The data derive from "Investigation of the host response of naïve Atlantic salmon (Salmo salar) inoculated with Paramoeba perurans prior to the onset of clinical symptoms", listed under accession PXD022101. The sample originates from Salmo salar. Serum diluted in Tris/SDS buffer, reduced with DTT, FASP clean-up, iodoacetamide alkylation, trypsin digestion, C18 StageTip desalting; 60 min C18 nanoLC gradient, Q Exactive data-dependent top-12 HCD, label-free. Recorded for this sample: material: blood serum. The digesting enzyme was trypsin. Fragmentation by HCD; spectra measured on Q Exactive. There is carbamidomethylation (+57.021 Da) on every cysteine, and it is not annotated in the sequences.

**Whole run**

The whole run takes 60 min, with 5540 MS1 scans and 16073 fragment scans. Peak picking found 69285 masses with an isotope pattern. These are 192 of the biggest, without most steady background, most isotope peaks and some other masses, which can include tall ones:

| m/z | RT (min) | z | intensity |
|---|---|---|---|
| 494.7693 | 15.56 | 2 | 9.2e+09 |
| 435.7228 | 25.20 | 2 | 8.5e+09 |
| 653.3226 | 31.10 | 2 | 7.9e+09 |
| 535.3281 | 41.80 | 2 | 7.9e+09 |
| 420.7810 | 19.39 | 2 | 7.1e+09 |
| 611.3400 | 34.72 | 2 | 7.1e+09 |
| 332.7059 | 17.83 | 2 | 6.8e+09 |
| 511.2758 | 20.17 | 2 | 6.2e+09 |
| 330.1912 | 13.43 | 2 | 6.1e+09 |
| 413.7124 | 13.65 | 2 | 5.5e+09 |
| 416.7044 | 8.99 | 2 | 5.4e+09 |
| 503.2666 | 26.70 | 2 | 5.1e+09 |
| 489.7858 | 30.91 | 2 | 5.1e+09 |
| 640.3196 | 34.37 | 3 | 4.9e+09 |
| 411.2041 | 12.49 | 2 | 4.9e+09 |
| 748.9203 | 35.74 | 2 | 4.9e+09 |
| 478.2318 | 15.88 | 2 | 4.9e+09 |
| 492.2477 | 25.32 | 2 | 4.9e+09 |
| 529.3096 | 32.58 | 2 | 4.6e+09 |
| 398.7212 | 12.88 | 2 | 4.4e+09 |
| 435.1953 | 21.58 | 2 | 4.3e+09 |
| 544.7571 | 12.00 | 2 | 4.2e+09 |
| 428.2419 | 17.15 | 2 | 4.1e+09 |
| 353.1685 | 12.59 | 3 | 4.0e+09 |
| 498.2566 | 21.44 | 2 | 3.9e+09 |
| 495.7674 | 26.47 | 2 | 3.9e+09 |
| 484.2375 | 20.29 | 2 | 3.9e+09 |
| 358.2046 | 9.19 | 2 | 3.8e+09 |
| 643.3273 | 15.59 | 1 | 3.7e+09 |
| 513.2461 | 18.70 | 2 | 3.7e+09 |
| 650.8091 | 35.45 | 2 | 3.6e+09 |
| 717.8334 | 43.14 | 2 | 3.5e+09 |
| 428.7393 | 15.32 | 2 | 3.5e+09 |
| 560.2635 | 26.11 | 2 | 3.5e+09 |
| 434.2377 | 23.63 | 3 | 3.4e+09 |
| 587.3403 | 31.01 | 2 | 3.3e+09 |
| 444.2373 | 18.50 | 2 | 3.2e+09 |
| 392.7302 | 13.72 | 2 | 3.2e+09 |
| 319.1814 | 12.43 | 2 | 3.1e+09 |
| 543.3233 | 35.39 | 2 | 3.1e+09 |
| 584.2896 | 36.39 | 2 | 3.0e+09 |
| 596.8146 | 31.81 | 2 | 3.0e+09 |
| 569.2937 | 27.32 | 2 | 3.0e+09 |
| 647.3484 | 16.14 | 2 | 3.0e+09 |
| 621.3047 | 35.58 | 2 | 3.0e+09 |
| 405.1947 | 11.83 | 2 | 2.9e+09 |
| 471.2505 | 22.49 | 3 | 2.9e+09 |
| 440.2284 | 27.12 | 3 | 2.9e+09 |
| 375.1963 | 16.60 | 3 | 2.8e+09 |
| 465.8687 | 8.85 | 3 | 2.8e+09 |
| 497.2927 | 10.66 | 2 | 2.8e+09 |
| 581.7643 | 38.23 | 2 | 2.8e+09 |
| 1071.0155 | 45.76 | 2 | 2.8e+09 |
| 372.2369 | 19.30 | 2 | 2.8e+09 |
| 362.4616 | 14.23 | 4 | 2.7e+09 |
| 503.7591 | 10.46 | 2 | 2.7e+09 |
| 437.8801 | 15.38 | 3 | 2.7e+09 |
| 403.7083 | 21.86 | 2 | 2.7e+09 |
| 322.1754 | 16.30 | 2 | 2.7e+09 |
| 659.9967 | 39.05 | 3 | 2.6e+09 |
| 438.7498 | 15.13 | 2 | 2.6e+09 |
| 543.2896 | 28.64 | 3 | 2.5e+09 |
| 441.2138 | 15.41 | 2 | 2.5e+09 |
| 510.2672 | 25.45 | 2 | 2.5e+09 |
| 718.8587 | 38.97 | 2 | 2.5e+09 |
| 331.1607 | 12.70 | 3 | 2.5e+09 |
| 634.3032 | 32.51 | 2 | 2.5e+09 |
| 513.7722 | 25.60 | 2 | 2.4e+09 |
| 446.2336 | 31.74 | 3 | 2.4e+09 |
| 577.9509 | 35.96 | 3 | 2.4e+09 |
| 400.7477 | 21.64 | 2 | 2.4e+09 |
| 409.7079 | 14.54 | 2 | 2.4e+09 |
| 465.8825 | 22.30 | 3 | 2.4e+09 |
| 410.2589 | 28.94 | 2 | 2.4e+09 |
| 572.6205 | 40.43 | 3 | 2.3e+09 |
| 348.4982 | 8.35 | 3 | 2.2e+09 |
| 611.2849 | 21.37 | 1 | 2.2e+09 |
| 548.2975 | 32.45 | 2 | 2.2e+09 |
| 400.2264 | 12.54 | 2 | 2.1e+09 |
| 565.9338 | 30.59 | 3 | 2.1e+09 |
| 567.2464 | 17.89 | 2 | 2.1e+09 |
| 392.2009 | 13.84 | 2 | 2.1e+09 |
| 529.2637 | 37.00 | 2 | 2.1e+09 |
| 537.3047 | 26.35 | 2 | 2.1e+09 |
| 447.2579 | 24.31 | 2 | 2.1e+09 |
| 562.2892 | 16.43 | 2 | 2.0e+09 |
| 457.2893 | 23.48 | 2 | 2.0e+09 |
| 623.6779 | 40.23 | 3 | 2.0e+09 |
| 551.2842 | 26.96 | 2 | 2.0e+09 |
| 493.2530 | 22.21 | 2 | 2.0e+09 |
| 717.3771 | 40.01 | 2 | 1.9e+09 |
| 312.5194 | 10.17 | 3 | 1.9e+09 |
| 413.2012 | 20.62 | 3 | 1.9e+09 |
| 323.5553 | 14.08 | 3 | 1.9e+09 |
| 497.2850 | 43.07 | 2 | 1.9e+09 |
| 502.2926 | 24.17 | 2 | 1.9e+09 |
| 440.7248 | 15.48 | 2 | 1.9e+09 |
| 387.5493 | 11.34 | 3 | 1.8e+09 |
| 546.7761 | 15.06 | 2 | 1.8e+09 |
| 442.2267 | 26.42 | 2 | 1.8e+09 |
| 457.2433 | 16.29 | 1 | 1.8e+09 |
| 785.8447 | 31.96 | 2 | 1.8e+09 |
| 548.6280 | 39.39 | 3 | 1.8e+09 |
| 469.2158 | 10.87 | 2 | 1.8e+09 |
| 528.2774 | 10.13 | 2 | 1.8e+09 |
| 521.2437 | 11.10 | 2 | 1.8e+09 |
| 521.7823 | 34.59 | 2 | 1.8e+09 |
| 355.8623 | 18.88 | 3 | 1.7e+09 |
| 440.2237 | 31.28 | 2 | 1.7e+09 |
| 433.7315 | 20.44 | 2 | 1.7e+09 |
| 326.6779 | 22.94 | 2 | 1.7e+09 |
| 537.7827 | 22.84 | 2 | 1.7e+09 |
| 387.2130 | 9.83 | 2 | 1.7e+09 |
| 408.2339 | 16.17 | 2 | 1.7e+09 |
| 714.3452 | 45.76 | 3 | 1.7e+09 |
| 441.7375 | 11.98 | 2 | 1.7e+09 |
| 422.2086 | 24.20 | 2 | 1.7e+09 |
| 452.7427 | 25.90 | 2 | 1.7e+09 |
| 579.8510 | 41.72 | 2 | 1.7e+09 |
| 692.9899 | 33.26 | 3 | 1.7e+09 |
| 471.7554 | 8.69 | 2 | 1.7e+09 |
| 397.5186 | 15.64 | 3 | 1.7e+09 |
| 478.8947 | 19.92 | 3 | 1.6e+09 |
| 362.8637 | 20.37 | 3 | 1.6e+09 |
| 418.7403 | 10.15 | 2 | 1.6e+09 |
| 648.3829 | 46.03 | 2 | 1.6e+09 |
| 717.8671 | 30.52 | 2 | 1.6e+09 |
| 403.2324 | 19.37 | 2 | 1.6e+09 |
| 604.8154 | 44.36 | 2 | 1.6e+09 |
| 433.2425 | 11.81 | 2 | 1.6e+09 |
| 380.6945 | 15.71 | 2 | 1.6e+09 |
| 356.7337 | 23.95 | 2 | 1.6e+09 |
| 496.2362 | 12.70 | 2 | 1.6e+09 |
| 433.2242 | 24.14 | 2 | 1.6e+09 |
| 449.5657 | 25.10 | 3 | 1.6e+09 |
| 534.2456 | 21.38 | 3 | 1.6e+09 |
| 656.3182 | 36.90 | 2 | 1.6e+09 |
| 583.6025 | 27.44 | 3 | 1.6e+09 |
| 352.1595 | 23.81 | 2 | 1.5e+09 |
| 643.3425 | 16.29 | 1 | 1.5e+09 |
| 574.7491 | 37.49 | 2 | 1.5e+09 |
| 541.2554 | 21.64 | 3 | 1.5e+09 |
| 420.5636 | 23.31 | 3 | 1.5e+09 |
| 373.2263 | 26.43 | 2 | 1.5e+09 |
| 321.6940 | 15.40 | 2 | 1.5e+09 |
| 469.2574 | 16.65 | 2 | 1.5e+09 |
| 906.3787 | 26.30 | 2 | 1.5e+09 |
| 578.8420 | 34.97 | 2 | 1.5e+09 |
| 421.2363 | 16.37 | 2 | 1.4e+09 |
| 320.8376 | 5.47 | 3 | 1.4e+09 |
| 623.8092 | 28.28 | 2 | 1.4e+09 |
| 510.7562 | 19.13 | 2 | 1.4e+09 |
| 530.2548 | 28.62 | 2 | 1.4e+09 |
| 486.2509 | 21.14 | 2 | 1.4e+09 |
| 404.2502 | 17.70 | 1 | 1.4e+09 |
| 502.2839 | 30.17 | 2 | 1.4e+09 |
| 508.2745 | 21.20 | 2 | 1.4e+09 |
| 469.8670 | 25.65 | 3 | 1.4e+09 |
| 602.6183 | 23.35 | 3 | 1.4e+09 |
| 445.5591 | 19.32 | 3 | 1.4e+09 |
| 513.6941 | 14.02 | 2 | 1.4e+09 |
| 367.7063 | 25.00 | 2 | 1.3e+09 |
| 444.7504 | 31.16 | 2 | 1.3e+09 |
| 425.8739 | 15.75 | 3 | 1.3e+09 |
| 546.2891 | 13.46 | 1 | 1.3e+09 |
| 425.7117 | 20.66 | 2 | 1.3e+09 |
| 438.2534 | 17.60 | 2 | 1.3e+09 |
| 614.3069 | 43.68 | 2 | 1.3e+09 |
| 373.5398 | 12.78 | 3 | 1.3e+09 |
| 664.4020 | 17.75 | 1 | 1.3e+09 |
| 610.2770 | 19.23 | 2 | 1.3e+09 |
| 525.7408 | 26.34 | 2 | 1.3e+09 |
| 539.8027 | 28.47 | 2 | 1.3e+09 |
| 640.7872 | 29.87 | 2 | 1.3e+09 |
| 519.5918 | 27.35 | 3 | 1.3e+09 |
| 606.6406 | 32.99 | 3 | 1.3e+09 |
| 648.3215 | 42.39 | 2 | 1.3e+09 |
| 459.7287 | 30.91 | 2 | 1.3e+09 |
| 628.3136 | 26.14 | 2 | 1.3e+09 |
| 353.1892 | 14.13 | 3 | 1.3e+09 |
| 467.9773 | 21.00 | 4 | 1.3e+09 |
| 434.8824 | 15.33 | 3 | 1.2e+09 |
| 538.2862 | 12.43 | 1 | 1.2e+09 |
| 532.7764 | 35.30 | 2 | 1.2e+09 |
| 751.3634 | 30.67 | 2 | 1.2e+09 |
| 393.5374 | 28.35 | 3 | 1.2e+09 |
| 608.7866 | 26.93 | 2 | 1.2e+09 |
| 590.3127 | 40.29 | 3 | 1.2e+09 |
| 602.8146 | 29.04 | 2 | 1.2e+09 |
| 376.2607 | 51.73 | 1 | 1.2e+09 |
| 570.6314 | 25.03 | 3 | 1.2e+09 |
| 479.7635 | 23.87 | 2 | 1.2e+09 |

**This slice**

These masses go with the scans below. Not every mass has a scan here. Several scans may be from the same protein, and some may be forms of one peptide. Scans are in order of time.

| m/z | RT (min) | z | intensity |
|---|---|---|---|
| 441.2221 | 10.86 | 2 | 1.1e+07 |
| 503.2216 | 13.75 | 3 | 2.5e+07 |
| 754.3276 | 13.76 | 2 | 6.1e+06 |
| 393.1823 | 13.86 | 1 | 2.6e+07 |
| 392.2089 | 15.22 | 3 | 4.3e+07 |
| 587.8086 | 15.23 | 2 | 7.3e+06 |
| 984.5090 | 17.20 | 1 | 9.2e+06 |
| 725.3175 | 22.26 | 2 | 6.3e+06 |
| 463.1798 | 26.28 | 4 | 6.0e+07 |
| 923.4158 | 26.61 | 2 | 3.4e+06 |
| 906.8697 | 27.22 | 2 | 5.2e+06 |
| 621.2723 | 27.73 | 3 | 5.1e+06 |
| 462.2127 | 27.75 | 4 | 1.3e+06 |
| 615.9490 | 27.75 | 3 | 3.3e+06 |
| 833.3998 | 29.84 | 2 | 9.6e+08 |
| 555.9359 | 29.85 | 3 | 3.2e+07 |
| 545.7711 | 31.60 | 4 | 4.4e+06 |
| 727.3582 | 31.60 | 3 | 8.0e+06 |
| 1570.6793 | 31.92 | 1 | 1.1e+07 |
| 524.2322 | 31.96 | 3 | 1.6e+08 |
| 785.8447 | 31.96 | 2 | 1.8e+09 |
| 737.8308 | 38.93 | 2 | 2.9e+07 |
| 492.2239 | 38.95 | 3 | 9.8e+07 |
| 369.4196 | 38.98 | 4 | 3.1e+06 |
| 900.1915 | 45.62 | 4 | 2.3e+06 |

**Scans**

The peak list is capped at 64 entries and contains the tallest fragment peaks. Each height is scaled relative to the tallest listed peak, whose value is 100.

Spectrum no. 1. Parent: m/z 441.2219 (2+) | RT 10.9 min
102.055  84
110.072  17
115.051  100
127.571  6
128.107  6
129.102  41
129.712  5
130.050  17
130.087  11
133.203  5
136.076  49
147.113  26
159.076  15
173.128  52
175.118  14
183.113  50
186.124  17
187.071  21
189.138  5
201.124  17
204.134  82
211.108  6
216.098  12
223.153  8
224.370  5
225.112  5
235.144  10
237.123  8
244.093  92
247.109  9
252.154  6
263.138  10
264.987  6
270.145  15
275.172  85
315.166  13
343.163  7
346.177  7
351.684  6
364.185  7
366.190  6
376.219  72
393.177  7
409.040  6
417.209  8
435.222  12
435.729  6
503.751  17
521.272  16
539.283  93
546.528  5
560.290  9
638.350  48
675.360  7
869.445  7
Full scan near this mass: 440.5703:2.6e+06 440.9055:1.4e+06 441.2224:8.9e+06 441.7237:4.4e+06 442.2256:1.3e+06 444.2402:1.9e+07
Assignment: GGEVYTAGK
Probability correct: 0.99
Close rivals: none
Peak identities: 115.051: b(2), 539.283: y(5), 244.093: b(3), 275.172: y(3), 102.055: Imm-E, 204.134: y(2), 376.219: y(4), 136.076: Imm-Y, 638.350: y(6), 129.102: y(1)-H2O, 147.113: y(1), 187.071: GE internal, 186.124: y(2)-H2O, 521.272: y(5)-H2O, 159.076: GE-CO internal, 270.145: y(5)++, 315.166: a(4), 216.098: a(3), 435.222: VYTA internal, 130.087: y(1)-NH3, 263.138: VY internal, 235.144: VY-CO internal, 346.177: VYT-H2O internal, 343.163: b(4), 393.177: YTAG internal, 364.185: VYT internal

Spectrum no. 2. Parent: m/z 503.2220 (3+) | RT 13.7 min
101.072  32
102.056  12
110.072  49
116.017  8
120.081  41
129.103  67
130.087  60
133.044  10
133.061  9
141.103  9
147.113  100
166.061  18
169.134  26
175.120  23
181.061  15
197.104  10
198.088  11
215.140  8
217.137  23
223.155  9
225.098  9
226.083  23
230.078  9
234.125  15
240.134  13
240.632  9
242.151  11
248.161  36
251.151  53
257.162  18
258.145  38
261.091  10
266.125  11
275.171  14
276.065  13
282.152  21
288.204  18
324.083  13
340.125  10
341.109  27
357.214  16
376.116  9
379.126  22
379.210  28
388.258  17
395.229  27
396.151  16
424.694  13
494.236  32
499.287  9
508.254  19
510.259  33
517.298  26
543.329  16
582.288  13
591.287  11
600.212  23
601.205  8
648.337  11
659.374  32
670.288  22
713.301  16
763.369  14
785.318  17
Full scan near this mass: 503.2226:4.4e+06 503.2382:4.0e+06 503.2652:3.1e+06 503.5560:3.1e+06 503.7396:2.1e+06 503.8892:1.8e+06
Assignment: IHQETNDCDFTK
Probability correct: 0.99
Close rivals: none
Peak identities: 147.113: y(1), 129.103: y(1)-H2O, 130.087: y(1)-NH3, 251.151: b(2), 110.072: Imm-H, 120.081: Imm-F, 248.161: y(2), 510.259: y(4), 101.072: Imm-Q, 379.210: b(3), 395.229: y(3), 670.288: y(5), 508.254: b(4), 785.318: y(6), 102.056: Imm-E, 591.287: b(5)-H2O, 133.044: Imm-C(cam), 223.155: a(2)

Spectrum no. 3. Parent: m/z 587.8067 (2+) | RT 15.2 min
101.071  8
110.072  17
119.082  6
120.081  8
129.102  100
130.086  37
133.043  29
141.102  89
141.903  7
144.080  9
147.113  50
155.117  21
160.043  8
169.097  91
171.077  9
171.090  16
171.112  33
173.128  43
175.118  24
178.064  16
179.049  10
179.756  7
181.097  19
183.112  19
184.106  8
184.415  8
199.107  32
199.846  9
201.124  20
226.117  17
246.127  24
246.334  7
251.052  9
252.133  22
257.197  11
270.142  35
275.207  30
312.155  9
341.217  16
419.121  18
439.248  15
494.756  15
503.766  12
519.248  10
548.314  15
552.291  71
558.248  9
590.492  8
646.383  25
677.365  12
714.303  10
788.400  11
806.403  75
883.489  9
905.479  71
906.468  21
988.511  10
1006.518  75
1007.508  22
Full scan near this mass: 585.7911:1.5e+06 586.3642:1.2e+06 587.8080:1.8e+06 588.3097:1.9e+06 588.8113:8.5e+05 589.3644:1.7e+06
Assignment: APTVEECIKK
Probability correct: 0.90
Close rivals: none
Peak identities: 129.102: y(1)-H2O, 169.097: b(2), 141.102: a(2), 806.403: y(6), 1006.518: y(8), 552.291: y(9)++, 905.479: y(7), 147.113: y(1), 173.128: TV-CO internal, 130.086: y(1)-NH3, 270.142: b(3), 171.112: PT-CO internal, 199.107: PT internal, 275.207: y(2), 133.043: Imm-C(cam), 252.133: b(3)-H2O, 201.124: TV internal, 183.112: TV-H2O internal, 181.097: PT-H2O internal, 419.121: EEC internal, 494.756: y(8)-H2O++, 548.314: y(4), 677.365: y(5), 503.766: y(8)++, 788.400: y(6)-H2O, 257.197: y(2)-H2O, 988.511: y(8)-H2O

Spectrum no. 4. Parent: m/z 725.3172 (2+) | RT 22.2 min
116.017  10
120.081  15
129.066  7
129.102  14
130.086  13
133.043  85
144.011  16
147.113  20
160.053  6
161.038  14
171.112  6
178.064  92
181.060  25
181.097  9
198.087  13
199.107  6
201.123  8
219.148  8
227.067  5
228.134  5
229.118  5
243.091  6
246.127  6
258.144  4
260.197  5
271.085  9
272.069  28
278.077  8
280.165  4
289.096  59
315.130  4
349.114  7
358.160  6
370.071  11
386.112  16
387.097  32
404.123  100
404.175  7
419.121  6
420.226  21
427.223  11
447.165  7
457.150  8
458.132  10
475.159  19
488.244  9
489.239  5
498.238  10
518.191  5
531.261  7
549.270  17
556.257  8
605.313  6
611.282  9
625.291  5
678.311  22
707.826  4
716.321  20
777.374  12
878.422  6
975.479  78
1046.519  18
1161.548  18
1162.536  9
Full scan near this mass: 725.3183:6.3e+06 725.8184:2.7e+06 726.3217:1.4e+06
Assignment: CQDAPTVEECIK
Probability correct: 0.99
Close rivals: none
Peak identities: 404.123: b(3), 133.043: a(1), 975.479: y(8), 289.096: b(2), 387.097: b(3)-NH3, 272.069: b(2)-NH3, 678.311: y(5), 420.226: y(3), 147.113: y(1), 716.321: parent-H2O++, 475.159: b(4), 1161.548: y(10), 1046.519: y(9), 549.270: y(4), 386.112: b(3)-H2O, 129.102: y(1)-H2O, 130.086: y(1)-NH3, 777.374: y(6), 458.132: b(4)-NH3, 181.097: PT-H2O internal, 488.244: y(8)++, 271.085: b(2)-H2O, 457.150: b(4)-H2O, 556.257: PTVEE internal, 201.123: TV internal, 447.165: a(4), 531.261: y(4)-H2O, 878.422: y(7), 358.160: VEE internal, 199.107: PT internal, 171.112: PT-CO internal, 419.121: EEC internal, 518.191: VEEC internal, 260.197: y(2), 229.118: VE internal, 315.130: QDA internal

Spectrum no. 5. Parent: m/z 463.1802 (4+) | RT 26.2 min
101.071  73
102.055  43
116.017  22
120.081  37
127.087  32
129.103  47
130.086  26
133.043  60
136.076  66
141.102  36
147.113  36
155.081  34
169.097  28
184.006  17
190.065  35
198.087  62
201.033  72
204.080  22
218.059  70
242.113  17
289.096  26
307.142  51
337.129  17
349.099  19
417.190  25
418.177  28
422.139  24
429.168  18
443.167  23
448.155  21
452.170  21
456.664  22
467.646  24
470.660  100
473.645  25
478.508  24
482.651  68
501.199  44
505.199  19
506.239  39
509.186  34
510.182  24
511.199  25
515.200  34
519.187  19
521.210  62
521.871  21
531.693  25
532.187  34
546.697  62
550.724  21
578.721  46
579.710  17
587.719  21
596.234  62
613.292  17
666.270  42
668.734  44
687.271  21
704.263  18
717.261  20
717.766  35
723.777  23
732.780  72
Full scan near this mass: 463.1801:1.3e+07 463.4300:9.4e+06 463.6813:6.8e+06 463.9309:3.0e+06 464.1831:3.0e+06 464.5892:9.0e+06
Assignment: no reliable match

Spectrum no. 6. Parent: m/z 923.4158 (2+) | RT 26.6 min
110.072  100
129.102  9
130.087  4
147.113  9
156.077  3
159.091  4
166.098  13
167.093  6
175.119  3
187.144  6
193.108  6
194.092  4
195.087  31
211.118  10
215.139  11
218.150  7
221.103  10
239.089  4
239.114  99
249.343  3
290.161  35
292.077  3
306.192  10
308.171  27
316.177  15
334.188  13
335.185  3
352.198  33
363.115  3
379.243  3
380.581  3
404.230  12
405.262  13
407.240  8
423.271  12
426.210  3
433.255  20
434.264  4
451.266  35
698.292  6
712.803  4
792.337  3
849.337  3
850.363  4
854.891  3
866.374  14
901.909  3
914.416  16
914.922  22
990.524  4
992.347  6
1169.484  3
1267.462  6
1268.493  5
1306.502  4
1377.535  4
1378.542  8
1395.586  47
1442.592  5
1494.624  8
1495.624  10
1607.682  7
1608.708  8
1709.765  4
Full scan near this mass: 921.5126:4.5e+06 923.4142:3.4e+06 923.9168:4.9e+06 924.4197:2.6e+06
Assignment: HTIVPESTDGNGPDWAK plus a sodium ion in place of a proton (+21.982 Da), site not determined
Probability correct: 0.90
Close rivals: none
Peak identities: 110.072: Imm-H, 239.114: b(2), 1395.586: y(13), 451.266: b(4), 352.198: b(3), 914.922: parent-H2O++ M+1, 433.255: b(4)-H2O, 914.416: parent-H2O++, 866.374: y(8), 334.188: b(3)-H2O, 423.271: a(4), 404.230: y(3), 215.139: TI internal, 211.118: a(2), 221.103: b(2)-H2O, 147.113: y(1), 129.102: y(1)-H2O, 1378.542: y(13)-NH3, 218.150: y(2), 698.292: y(13)++, 187.144: TI-CO internal, 712.803: b(14)-H2O++, 159.091: Imm-W, 130.087: y(1)-NH3, 850.363: b(16)++, 1169.484: y(11), 854.891: y(16)++

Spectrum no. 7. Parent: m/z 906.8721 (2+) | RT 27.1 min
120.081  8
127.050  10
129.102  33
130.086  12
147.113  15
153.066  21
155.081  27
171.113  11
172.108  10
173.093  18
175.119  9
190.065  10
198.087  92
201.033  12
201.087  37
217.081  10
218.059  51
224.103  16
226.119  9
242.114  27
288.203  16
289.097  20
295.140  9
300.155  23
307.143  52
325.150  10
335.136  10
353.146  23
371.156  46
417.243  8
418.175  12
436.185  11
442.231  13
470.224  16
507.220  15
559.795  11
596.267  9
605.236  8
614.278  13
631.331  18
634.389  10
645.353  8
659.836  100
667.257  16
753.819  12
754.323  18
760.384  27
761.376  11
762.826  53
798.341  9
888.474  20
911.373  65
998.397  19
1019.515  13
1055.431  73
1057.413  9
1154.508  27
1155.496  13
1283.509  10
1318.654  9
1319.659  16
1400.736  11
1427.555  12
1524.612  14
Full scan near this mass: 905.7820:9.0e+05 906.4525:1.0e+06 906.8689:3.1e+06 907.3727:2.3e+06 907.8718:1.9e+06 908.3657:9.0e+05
Assignment: GCAPGSEVGSPFCAQ[Deamidated]CK
Probability correct: 0.99
Close rivals: none
Peak identities: 1055.431: y(9), 911.373: y(7), 762.826: y(14)++, 307.143: y(2), 218.059: b(2), 371.156: PGSE internal, 129.102: y(1)-H2O, 1154.508: y(10), 242.114: PGS internal, 289.097: b(3), 998.397: y(8), 754.323: y(14)-NH3++, 470.224: PGSEV internal, 224.103: PGS-H2O internal, 667.257: y(5), 507.220: y(4), 147.113: y(1), 418.175: y(3)-H2O, 130.086: y(1)-NH3, 753.819: y(14)-H2O++, 436.185: y(3), 190.065: a(2), 798.341: y(15)++, 226.119: APG internal, 120.081: Imm-F, 605.236: PFCAQ[Deamidated] internal

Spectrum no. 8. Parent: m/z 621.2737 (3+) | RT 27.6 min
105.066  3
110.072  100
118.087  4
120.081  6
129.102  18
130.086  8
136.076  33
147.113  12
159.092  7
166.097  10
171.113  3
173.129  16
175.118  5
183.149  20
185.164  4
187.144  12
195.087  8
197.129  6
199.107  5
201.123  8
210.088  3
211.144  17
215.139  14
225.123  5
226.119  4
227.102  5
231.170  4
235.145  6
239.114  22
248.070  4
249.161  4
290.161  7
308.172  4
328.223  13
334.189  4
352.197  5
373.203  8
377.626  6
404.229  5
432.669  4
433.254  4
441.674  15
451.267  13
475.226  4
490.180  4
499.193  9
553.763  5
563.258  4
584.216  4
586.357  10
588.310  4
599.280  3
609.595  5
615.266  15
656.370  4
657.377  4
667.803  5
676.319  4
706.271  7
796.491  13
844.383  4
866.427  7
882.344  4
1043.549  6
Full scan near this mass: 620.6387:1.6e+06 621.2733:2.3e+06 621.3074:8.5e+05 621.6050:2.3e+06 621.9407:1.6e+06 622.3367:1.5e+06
Assignment: HTIVPESTDGNGPDWAK with a potassium ion in place of a proton (+37.956 Da) (unlocalised)
Probability correct: 0.40
Close rivals: none
Peak identities: 110.072: Imm-H, 239.114: b(2), 129.102: y(1)-H2O, 441.674: y(8)++, 615.266: parent-H2O+++, 215.139: TI internal, 451.267: b(4), 187.144: TI-CO internal, 147.113: y(1), 499.193: y(9)++, 201.123: y(2)-NH3, 130.086: y(1)-NH3, 159.092: Imm-W, 706.271: y(13)++, 197.129: VP internal, 404.229: y(3), 227.102: PE internal, 352.197: b(3), 199.107: PE-CO internal, 490.180: y(9)-H2O++, 433.254: b(4)-H2O, 882.344: y(8), 432.669: y(8)-H2O++, 584.216: y(11)-H2O++, 334.189: b(3)-H2O

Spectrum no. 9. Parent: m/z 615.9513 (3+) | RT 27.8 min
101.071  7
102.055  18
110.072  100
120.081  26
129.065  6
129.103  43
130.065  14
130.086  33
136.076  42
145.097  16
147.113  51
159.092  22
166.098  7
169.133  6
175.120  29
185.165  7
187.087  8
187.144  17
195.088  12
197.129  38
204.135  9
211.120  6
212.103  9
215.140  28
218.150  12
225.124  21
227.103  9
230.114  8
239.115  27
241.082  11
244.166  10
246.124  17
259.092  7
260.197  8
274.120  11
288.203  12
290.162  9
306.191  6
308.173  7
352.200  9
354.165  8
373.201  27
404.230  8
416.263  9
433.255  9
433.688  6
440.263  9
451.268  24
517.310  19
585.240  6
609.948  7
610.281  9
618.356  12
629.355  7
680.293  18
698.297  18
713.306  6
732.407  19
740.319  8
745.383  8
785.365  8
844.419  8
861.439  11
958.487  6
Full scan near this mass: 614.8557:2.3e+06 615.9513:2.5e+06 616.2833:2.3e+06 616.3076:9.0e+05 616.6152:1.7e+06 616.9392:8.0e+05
Same neutral mass as scan 6, in a different charge state. The peaks in common include that scan's b(2), b(3), b(4), y(1), y(2), y(3) and y(13)++.
Assignment: HTIVPESTDGNGPDWAK and a sodium ion in place of a proton (+21.982 Da), position not fixed by the fragments
Probability correct: 0.90
Close rivals: none
Peak identities: 110.072: Imm-H, 147.113: y(1), 129.103: y(1)-H2O, 130.086: y(1)-NH3, 239.115: b(2), 451.268: b(4), 159.092: Imm-W, 698.297: y(13)++, 102.055: Imm-E, 218.150: y(2), 433.255: b(4)-H2O, 352.200: b(3), 610.281: parent-NH3+++, 404.230: y(3), 609.948: parent-H2O+++, 433.688: y(8)++, 713.306: b(14)-NH3++, 585.240: y(11)++, 211.120: a(2)

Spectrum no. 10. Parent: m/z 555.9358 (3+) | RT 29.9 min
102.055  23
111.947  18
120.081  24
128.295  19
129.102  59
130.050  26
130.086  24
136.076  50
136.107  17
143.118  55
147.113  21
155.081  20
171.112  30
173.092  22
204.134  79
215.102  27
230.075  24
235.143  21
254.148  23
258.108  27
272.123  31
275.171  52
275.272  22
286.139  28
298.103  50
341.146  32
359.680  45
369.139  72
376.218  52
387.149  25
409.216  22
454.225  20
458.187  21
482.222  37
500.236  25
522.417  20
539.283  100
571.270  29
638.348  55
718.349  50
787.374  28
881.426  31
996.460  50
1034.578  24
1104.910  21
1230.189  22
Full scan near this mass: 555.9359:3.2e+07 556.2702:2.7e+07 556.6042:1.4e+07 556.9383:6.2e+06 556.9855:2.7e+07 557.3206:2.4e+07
Against scan 1, the neutral mass is about 784.36 Da heavier. Shared peaks include that scan's y(1), y(2), y(3), y(4), y(5) and y(6).
Assignment: EADAIAVDGGEVYTAGK
Probability correct: 0.99
Close rivals: none
Peak identities: 539.283: y(5), 204.134: y(2), 369.139: b(4)-H2O, 129.102: y(1)-H2O, 143.118: AV-CO internal, 638.348: y(6), 376.218: y(4), 275.171: y(3), 996.460: y(10), 136.076: Imm-Y, 298.103: b(3)-H2O, 482.222: b(5)-H2O, 881.426: y(9), 272.123: VDG internal, 171.112: AV internal, 571.270: b(6), 286.139: AVD internal, 215.102: VD internal, 258.108: ADA internal, 500.236: b(5), 387.149: b(4), 230.075: DGG internal, 130.086: y(1)-NH3, 102.055: a(1), 173.092: a(2), 147.113: y(1)

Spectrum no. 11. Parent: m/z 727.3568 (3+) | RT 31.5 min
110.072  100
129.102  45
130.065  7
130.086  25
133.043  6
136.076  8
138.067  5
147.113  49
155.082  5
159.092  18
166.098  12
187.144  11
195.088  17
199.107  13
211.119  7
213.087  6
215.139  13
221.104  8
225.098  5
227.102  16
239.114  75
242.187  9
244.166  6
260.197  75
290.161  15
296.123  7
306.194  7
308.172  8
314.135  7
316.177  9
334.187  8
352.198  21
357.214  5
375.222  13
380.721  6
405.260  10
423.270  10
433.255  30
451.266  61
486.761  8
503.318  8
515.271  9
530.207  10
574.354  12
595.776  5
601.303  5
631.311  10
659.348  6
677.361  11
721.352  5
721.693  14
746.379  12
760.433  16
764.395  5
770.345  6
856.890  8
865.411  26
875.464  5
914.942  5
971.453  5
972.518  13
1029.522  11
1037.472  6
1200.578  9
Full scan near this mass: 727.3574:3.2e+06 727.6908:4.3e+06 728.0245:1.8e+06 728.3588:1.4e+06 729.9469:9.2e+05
Compared with scan 9, the neutral mass is about 334.22 Da heavier. Shared peaks include that scan's b(2), b(3), b(4) and y(1). Moved by the same mass, divided by the ion's charge: scan 9's y(13)++ to 865.411 (y(16)++ here).
Assignment: HTIVPESTDGNGPDWAKDLK
Probability correct: 0.99
Close rivals: none
Peak identities: 110.072: Imm-H, 260.197: y(2), 239.114: b(2), 451.266: b(4), 147.113: y(1), 129.102: y(1)-H2O, 433.255: b(4)-H2O, 865.411: y(16)++, 130.086: y(1)-NH3, 352.198: b(3), 159.092: Imm-W, 760.433: y(6), 227.102: PE internal, 721.693: parent-H2O+++ M+1, 199.107: PE-CO internal, 972.518: y(8), 215.139: TI internal, 375.222: y(3), 746.379: b(7)-H2O, 574.354: y(5), 187.144: TI-CO internal, 677.361: b(6), 423.270: a(4), 530.207: PESTD internal, 515.271: y(9)++, 242.187: y(2)-H2O, 334.187: b(3)-H2O, 503.318: y(4), 856.890: y(16)-NH3++, 221.104: b(2)-H2O, 486.761: y(8)++, 314.135: PES internal, 296.123: PES-H2O internal, 211.119: a(2), 380.721: y(6)++, 659.348: b(6)-H2O, 213.087: PD internal, 764.395: b(7), 721.352: parent-H2O+++, 875.464: y(7), 357.214: y(3)-H2O, 155.082: GP internal, 595.776: b(12)-H2O++, 914.942: y(17)++

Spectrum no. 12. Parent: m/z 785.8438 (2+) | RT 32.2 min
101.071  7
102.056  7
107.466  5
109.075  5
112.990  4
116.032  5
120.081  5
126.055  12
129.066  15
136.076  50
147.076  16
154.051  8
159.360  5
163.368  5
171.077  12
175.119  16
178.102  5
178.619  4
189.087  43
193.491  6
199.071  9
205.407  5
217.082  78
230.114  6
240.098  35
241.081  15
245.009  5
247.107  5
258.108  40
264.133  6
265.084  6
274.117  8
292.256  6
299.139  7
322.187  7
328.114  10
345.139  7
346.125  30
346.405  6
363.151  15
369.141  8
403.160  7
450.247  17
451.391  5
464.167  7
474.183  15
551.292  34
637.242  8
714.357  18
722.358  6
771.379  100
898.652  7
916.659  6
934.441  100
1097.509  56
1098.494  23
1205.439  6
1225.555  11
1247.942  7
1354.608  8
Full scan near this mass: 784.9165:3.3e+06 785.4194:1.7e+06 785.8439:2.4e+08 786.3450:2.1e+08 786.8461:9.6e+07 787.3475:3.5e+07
Assignment: SEEQYYGYTGAFR
Probability correct: 0.99
Close rivals: none
Peak identities: 771.379: y(7), 934.441: y(8), 217.082: b(2), 1097.509: y(9), 136.076: Imm-Y, 189.087: a(2), 258.108: EQ internal, 240.098: EQ-H2O internal, 551.292: y(5), 346.125: b(3), 714.357: y(6), 450.247: y(4), 175.119: y(1), 129.066: GA internal, 474.183: b(4), 1225.555: y(10), 328.114: b(3)-H2O, 199.071: b(2)-H2O, 637.242: b(5), 1354.608: y(11), 102.056: Imm-E, 322.187: y(2), 101.071: Imm-Q, 230.114: TGA internal, 120.081: Imm-F

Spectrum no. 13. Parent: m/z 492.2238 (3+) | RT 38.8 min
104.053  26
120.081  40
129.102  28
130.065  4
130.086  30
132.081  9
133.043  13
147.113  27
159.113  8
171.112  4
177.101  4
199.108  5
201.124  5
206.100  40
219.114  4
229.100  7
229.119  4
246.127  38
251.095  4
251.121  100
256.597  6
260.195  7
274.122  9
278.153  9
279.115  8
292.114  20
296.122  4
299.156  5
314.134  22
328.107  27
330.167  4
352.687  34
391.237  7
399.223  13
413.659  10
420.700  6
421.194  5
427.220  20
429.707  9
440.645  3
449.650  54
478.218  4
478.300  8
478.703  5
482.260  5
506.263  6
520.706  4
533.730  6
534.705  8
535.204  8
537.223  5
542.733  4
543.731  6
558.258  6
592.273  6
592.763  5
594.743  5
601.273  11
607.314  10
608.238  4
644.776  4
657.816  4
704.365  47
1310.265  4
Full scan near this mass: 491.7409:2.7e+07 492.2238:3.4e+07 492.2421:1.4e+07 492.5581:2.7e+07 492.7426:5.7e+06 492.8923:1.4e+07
Assignment: CLVEDAGDVAFIK and a calcium ion in place of two protons (+37.947 Da), position not fixed by the fragments
Probability correct: 0.40
Close rivals: none
Peak identities: 120.081: Imm-F, 246.127: a(2), 130.086: y(1)-NH3, 129.102: y(1)-H2O, 147.113: y(1), 133.043: a(1), 601.273: y(11)++, 274.122: b(2), 478.300: y(4), 260.195: y(2), 592.273: y(11)-H2O++, 592.763: y(11)-NH3++, 542.733: y(10)-H2O++, 657.816: y(12)++

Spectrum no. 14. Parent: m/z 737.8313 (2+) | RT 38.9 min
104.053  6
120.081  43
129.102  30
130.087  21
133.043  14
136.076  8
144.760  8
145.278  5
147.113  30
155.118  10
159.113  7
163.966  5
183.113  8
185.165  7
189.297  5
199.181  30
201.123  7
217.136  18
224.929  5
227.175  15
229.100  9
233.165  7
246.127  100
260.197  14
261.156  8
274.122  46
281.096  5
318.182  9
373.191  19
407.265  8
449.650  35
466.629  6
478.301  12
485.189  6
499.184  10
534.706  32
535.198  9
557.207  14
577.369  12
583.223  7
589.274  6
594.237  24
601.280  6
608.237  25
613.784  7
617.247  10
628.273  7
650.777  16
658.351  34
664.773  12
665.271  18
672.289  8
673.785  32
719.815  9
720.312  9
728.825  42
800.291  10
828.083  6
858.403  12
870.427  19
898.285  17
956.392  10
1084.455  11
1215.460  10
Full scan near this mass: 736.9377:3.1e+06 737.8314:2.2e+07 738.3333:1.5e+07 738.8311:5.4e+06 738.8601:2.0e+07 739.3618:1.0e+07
Assignment: CLVEDAGDVAFIK and a calcium ion in place of two protons (+37.947 Da), position not fixed by the fragments
Probability correct: 0.90
Close rivals: none
Peak identities: 246.127: a(2), 274.122: b(2), 120.081: Imm-F, 728.825: parent-H2O++, 147.113: y(1), 129.102: y(1)-H2O, 130.087: y(1)-NH3, 373.191: b(3), 898.285: b(8), 133.043: a(1), 260.197: y(2), 858.403: y(8), 577.369: y(5), 478.301: y(4), 1084.455: y(10)-H2O, 1215.460: b(11), 318.182: VAF internal, 407.265: y(3), 601.280: y(11)++

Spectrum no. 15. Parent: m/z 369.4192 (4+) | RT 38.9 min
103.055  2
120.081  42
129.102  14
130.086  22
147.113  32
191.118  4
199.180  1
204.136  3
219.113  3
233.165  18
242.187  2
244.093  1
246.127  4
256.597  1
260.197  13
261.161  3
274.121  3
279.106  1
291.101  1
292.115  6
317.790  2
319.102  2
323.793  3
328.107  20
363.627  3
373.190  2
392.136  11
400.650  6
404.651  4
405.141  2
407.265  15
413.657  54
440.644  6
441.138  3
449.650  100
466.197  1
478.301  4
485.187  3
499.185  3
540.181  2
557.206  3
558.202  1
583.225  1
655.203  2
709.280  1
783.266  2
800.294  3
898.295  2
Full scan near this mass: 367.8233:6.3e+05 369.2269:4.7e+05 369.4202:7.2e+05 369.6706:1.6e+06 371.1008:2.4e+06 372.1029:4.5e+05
Same neutral mass as scan 14, at another charge and at about the same time. A modification may sit on another residue here, which would move the fragments between the two sites. Recurring here: that scan's b(2), b(3), b(8), y(1), y(2), y(3) and y(4).
Assignment: CLVEDAGDVAFIK with a calcium ion in place of two protons (+37.947 Da); the site is not settled
Probability correct: 0.90
Close rivals: none
Peak identities: 120.081: Imm-F, 147.113: y(1), 130.086: y(1)-NH3, 407.265: y(3), 129.102: y(1)-H2O, 260.197: y(2), 246.127: a(2), 478.301: y(4), 204.136: y(3)++, 274.121: b(2), 898.295: b(8), 655.203: b(5), 783.266: b(7), 242.187: y(2)-H2O, 373.190: b(3), 540.181: b(4), 244.093: DAG internal

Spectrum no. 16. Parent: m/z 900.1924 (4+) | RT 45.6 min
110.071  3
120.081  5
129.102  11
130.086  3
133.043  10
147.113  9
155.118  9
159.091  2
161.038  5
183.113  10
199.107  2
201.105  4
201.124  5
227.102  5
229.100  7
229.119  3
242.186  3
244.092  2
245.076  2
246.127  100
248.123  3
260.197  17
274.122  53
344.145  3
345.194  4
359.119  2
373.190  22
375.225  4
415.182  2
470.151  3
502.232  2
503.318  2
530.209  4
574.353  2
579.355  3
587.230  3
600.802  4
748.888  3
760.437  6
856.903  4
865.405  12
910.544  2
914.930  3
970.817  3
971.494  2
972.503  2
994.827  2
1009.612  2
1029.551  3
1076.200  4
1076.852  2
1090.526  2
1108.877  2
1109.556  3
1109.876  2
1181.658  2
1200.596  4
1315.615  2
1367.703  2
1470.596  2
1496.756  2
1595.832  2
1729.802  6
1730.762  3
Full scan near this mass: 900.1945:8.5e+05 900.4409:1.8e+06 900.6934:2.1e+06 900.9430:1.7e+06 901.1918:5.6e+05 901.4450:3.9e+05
Compared with scan 11, the neutral mass is about 1417.69 Da heavier. Shared peaks include scan 11's y(2), y(3), y(4), y(5), y(6), y(8), y(16)++ and y(17)++.
Assignment: CLVEDAGDVAFIKHTIVPESTDGNGPDWAKDLK
Probability correct: 0.99
Close rivals: none
Peak identities: 246.127: a(2), 274.122: b(2), 373.190: b(3), 260.197: y(2), 865.405: y(16)++, 129.102: y(1)-H2O, 133.043: a(1), 147.113: y(1), 760.437: y(6), 1729.802: y(16), 201.124: VE-CO internal, 120.081: Imm-F, 227.102: PE internal, 600.802: y(11)++, 345.194: a(3), 530.209: PESTD internal, 856.903: y(16)-NH3++, 375.225: y(3), 1200.596: y(11), 1029.551: y(9), 229.119: VE internal, 130.086: y(1)-NH3, 914.930: y(17)++, 344.145: VED internal, 242.186: y(2)-H2O, 110.071: Imm-H, 587.230: PESTDG internal, 970.817: y(27)+++, 972.503: y(8), 359.119: DAGD internal, 503.318: y(4), 159.091: Imm-W, 199.107: PE-CO internal, 574.353: y(5), 244.092: DAG internal, 1090.526: y(20)++, 1108.877: y(31)+++, 245.076: ED internal, 415.182: VEDA internal, 502.232: b(4), 971.494: y(18)++, 1315.615: y(12)

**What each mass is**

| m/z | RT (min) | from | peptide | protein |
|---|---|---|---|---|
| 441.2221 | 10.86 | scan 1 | GGEVYTAGK | tf1 (or a close relative) |
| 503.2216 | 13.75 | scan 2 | IHQETNDCDFTK | tf1 (or a close relative) |
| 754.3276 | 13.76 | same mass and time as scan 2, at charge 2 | IHQETNDCDFTK | tf1 (or a close relative) |
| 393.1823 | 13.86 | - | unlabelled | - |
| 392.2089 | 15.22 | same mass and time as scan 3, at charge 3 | APTVEECIKK | tf1 (or a close relative) |
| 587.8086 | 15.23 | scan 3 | APTVEECIKK | tf1 (or a close relative) |
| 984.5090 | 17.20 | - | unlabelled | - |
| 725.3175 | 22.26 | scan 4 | CQDAPTVEECIK | tf1 (or a close relative) |
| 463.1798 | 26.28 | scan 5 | unlabelled | - |
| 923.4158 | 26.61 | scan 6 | HTIVPESTDGNGPDWAK with a sodium ion in place of a proton (+21.982 Da) (unlocalised) | tf1 (or a close relative) |
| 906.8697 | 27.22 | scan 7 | GCAPGSEVGSPFCAQ[Deamidated]CK | tf1 (or a close relative) |
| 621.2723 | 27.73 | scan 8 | HTIVPESTDGNGPDWAK + a potassium ion in place of a proton (+37.956 Da) (site open) (only a guess) | tf1 (or a close relative), if the peptide is right |
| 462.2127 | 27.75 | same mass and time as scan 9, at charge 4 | HTIVPESTDGNGPDWAK + a sodium ion in place of a proton (+21.982 Da) (site open) | tf1 (or a close relative) |
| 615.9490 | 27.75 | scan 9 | HTIVPESTDGNGPDWAK plus a sodium ion in place of a proton (+21.982 Da), site not determined | tf1 (or a close relative) |
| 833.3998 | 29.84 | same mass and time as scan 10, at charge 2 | EADAIAVDGGEVYTAGK | tf1 (or a close relative) |
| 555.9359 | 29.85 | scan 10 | EADAIAVDGGEVYTAGK | tf1 (or a close relative) |
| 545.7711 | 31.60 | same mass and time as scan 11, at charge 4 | HTIVPESTDGNGPDWAKDLK | tf1 (or a close relative) |
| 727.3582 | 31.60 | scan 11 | HTIVPESTDGNGPDWAKDLK | tf1 (or a close relative) |
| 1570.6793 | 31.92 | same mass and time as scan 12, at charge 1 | SEEQYYGYTGAFR | tf1 (or a close relative) |
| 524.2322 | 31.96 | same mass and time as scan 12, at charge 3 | SEEQYYGYTGAFR | tf1 (or a close relative) |
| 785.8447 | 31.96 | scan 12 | SEEQYYGYTGAFR | tf1 (or a close relative) |
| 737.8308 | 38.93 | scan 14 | CLVEDAGDVAFIK with a calcium ion in place of two protons (+37.947 Da) (unlocalised) | tf1 (or a close relative) |
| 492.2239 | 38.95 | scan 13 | CLVEDAGDVAFIK with a calcium ion in place of two protons (+37.947 Da) (unlocalised) (only a guess) | tf1 (or a close relative), if the peptide is right |
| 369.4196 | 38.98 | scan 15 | CLVEDAGDVAFIK with a calcium ion in place of two protons (+37.947 Da); the site is not settled | tf1 (or a close relative) |
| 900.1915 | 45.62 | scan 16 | CLVEDAGDVAFIKHTIVPESTDGNGPDWAKDLK | tf1 (or a close relative) |

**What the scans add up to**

- Scans 1, 2, 3, 4, 6, 7, 9, 10, 11, 12, 14, 15 and 16: 11 peptides of Serotransferrin-1 (tf1, P80426). These scans cover residues 370-382, 387-403, 468-479, 484-500 and 516-561 of its 690 residues. Each could also come from a close relative. Scans 8 and 13 may belong here too.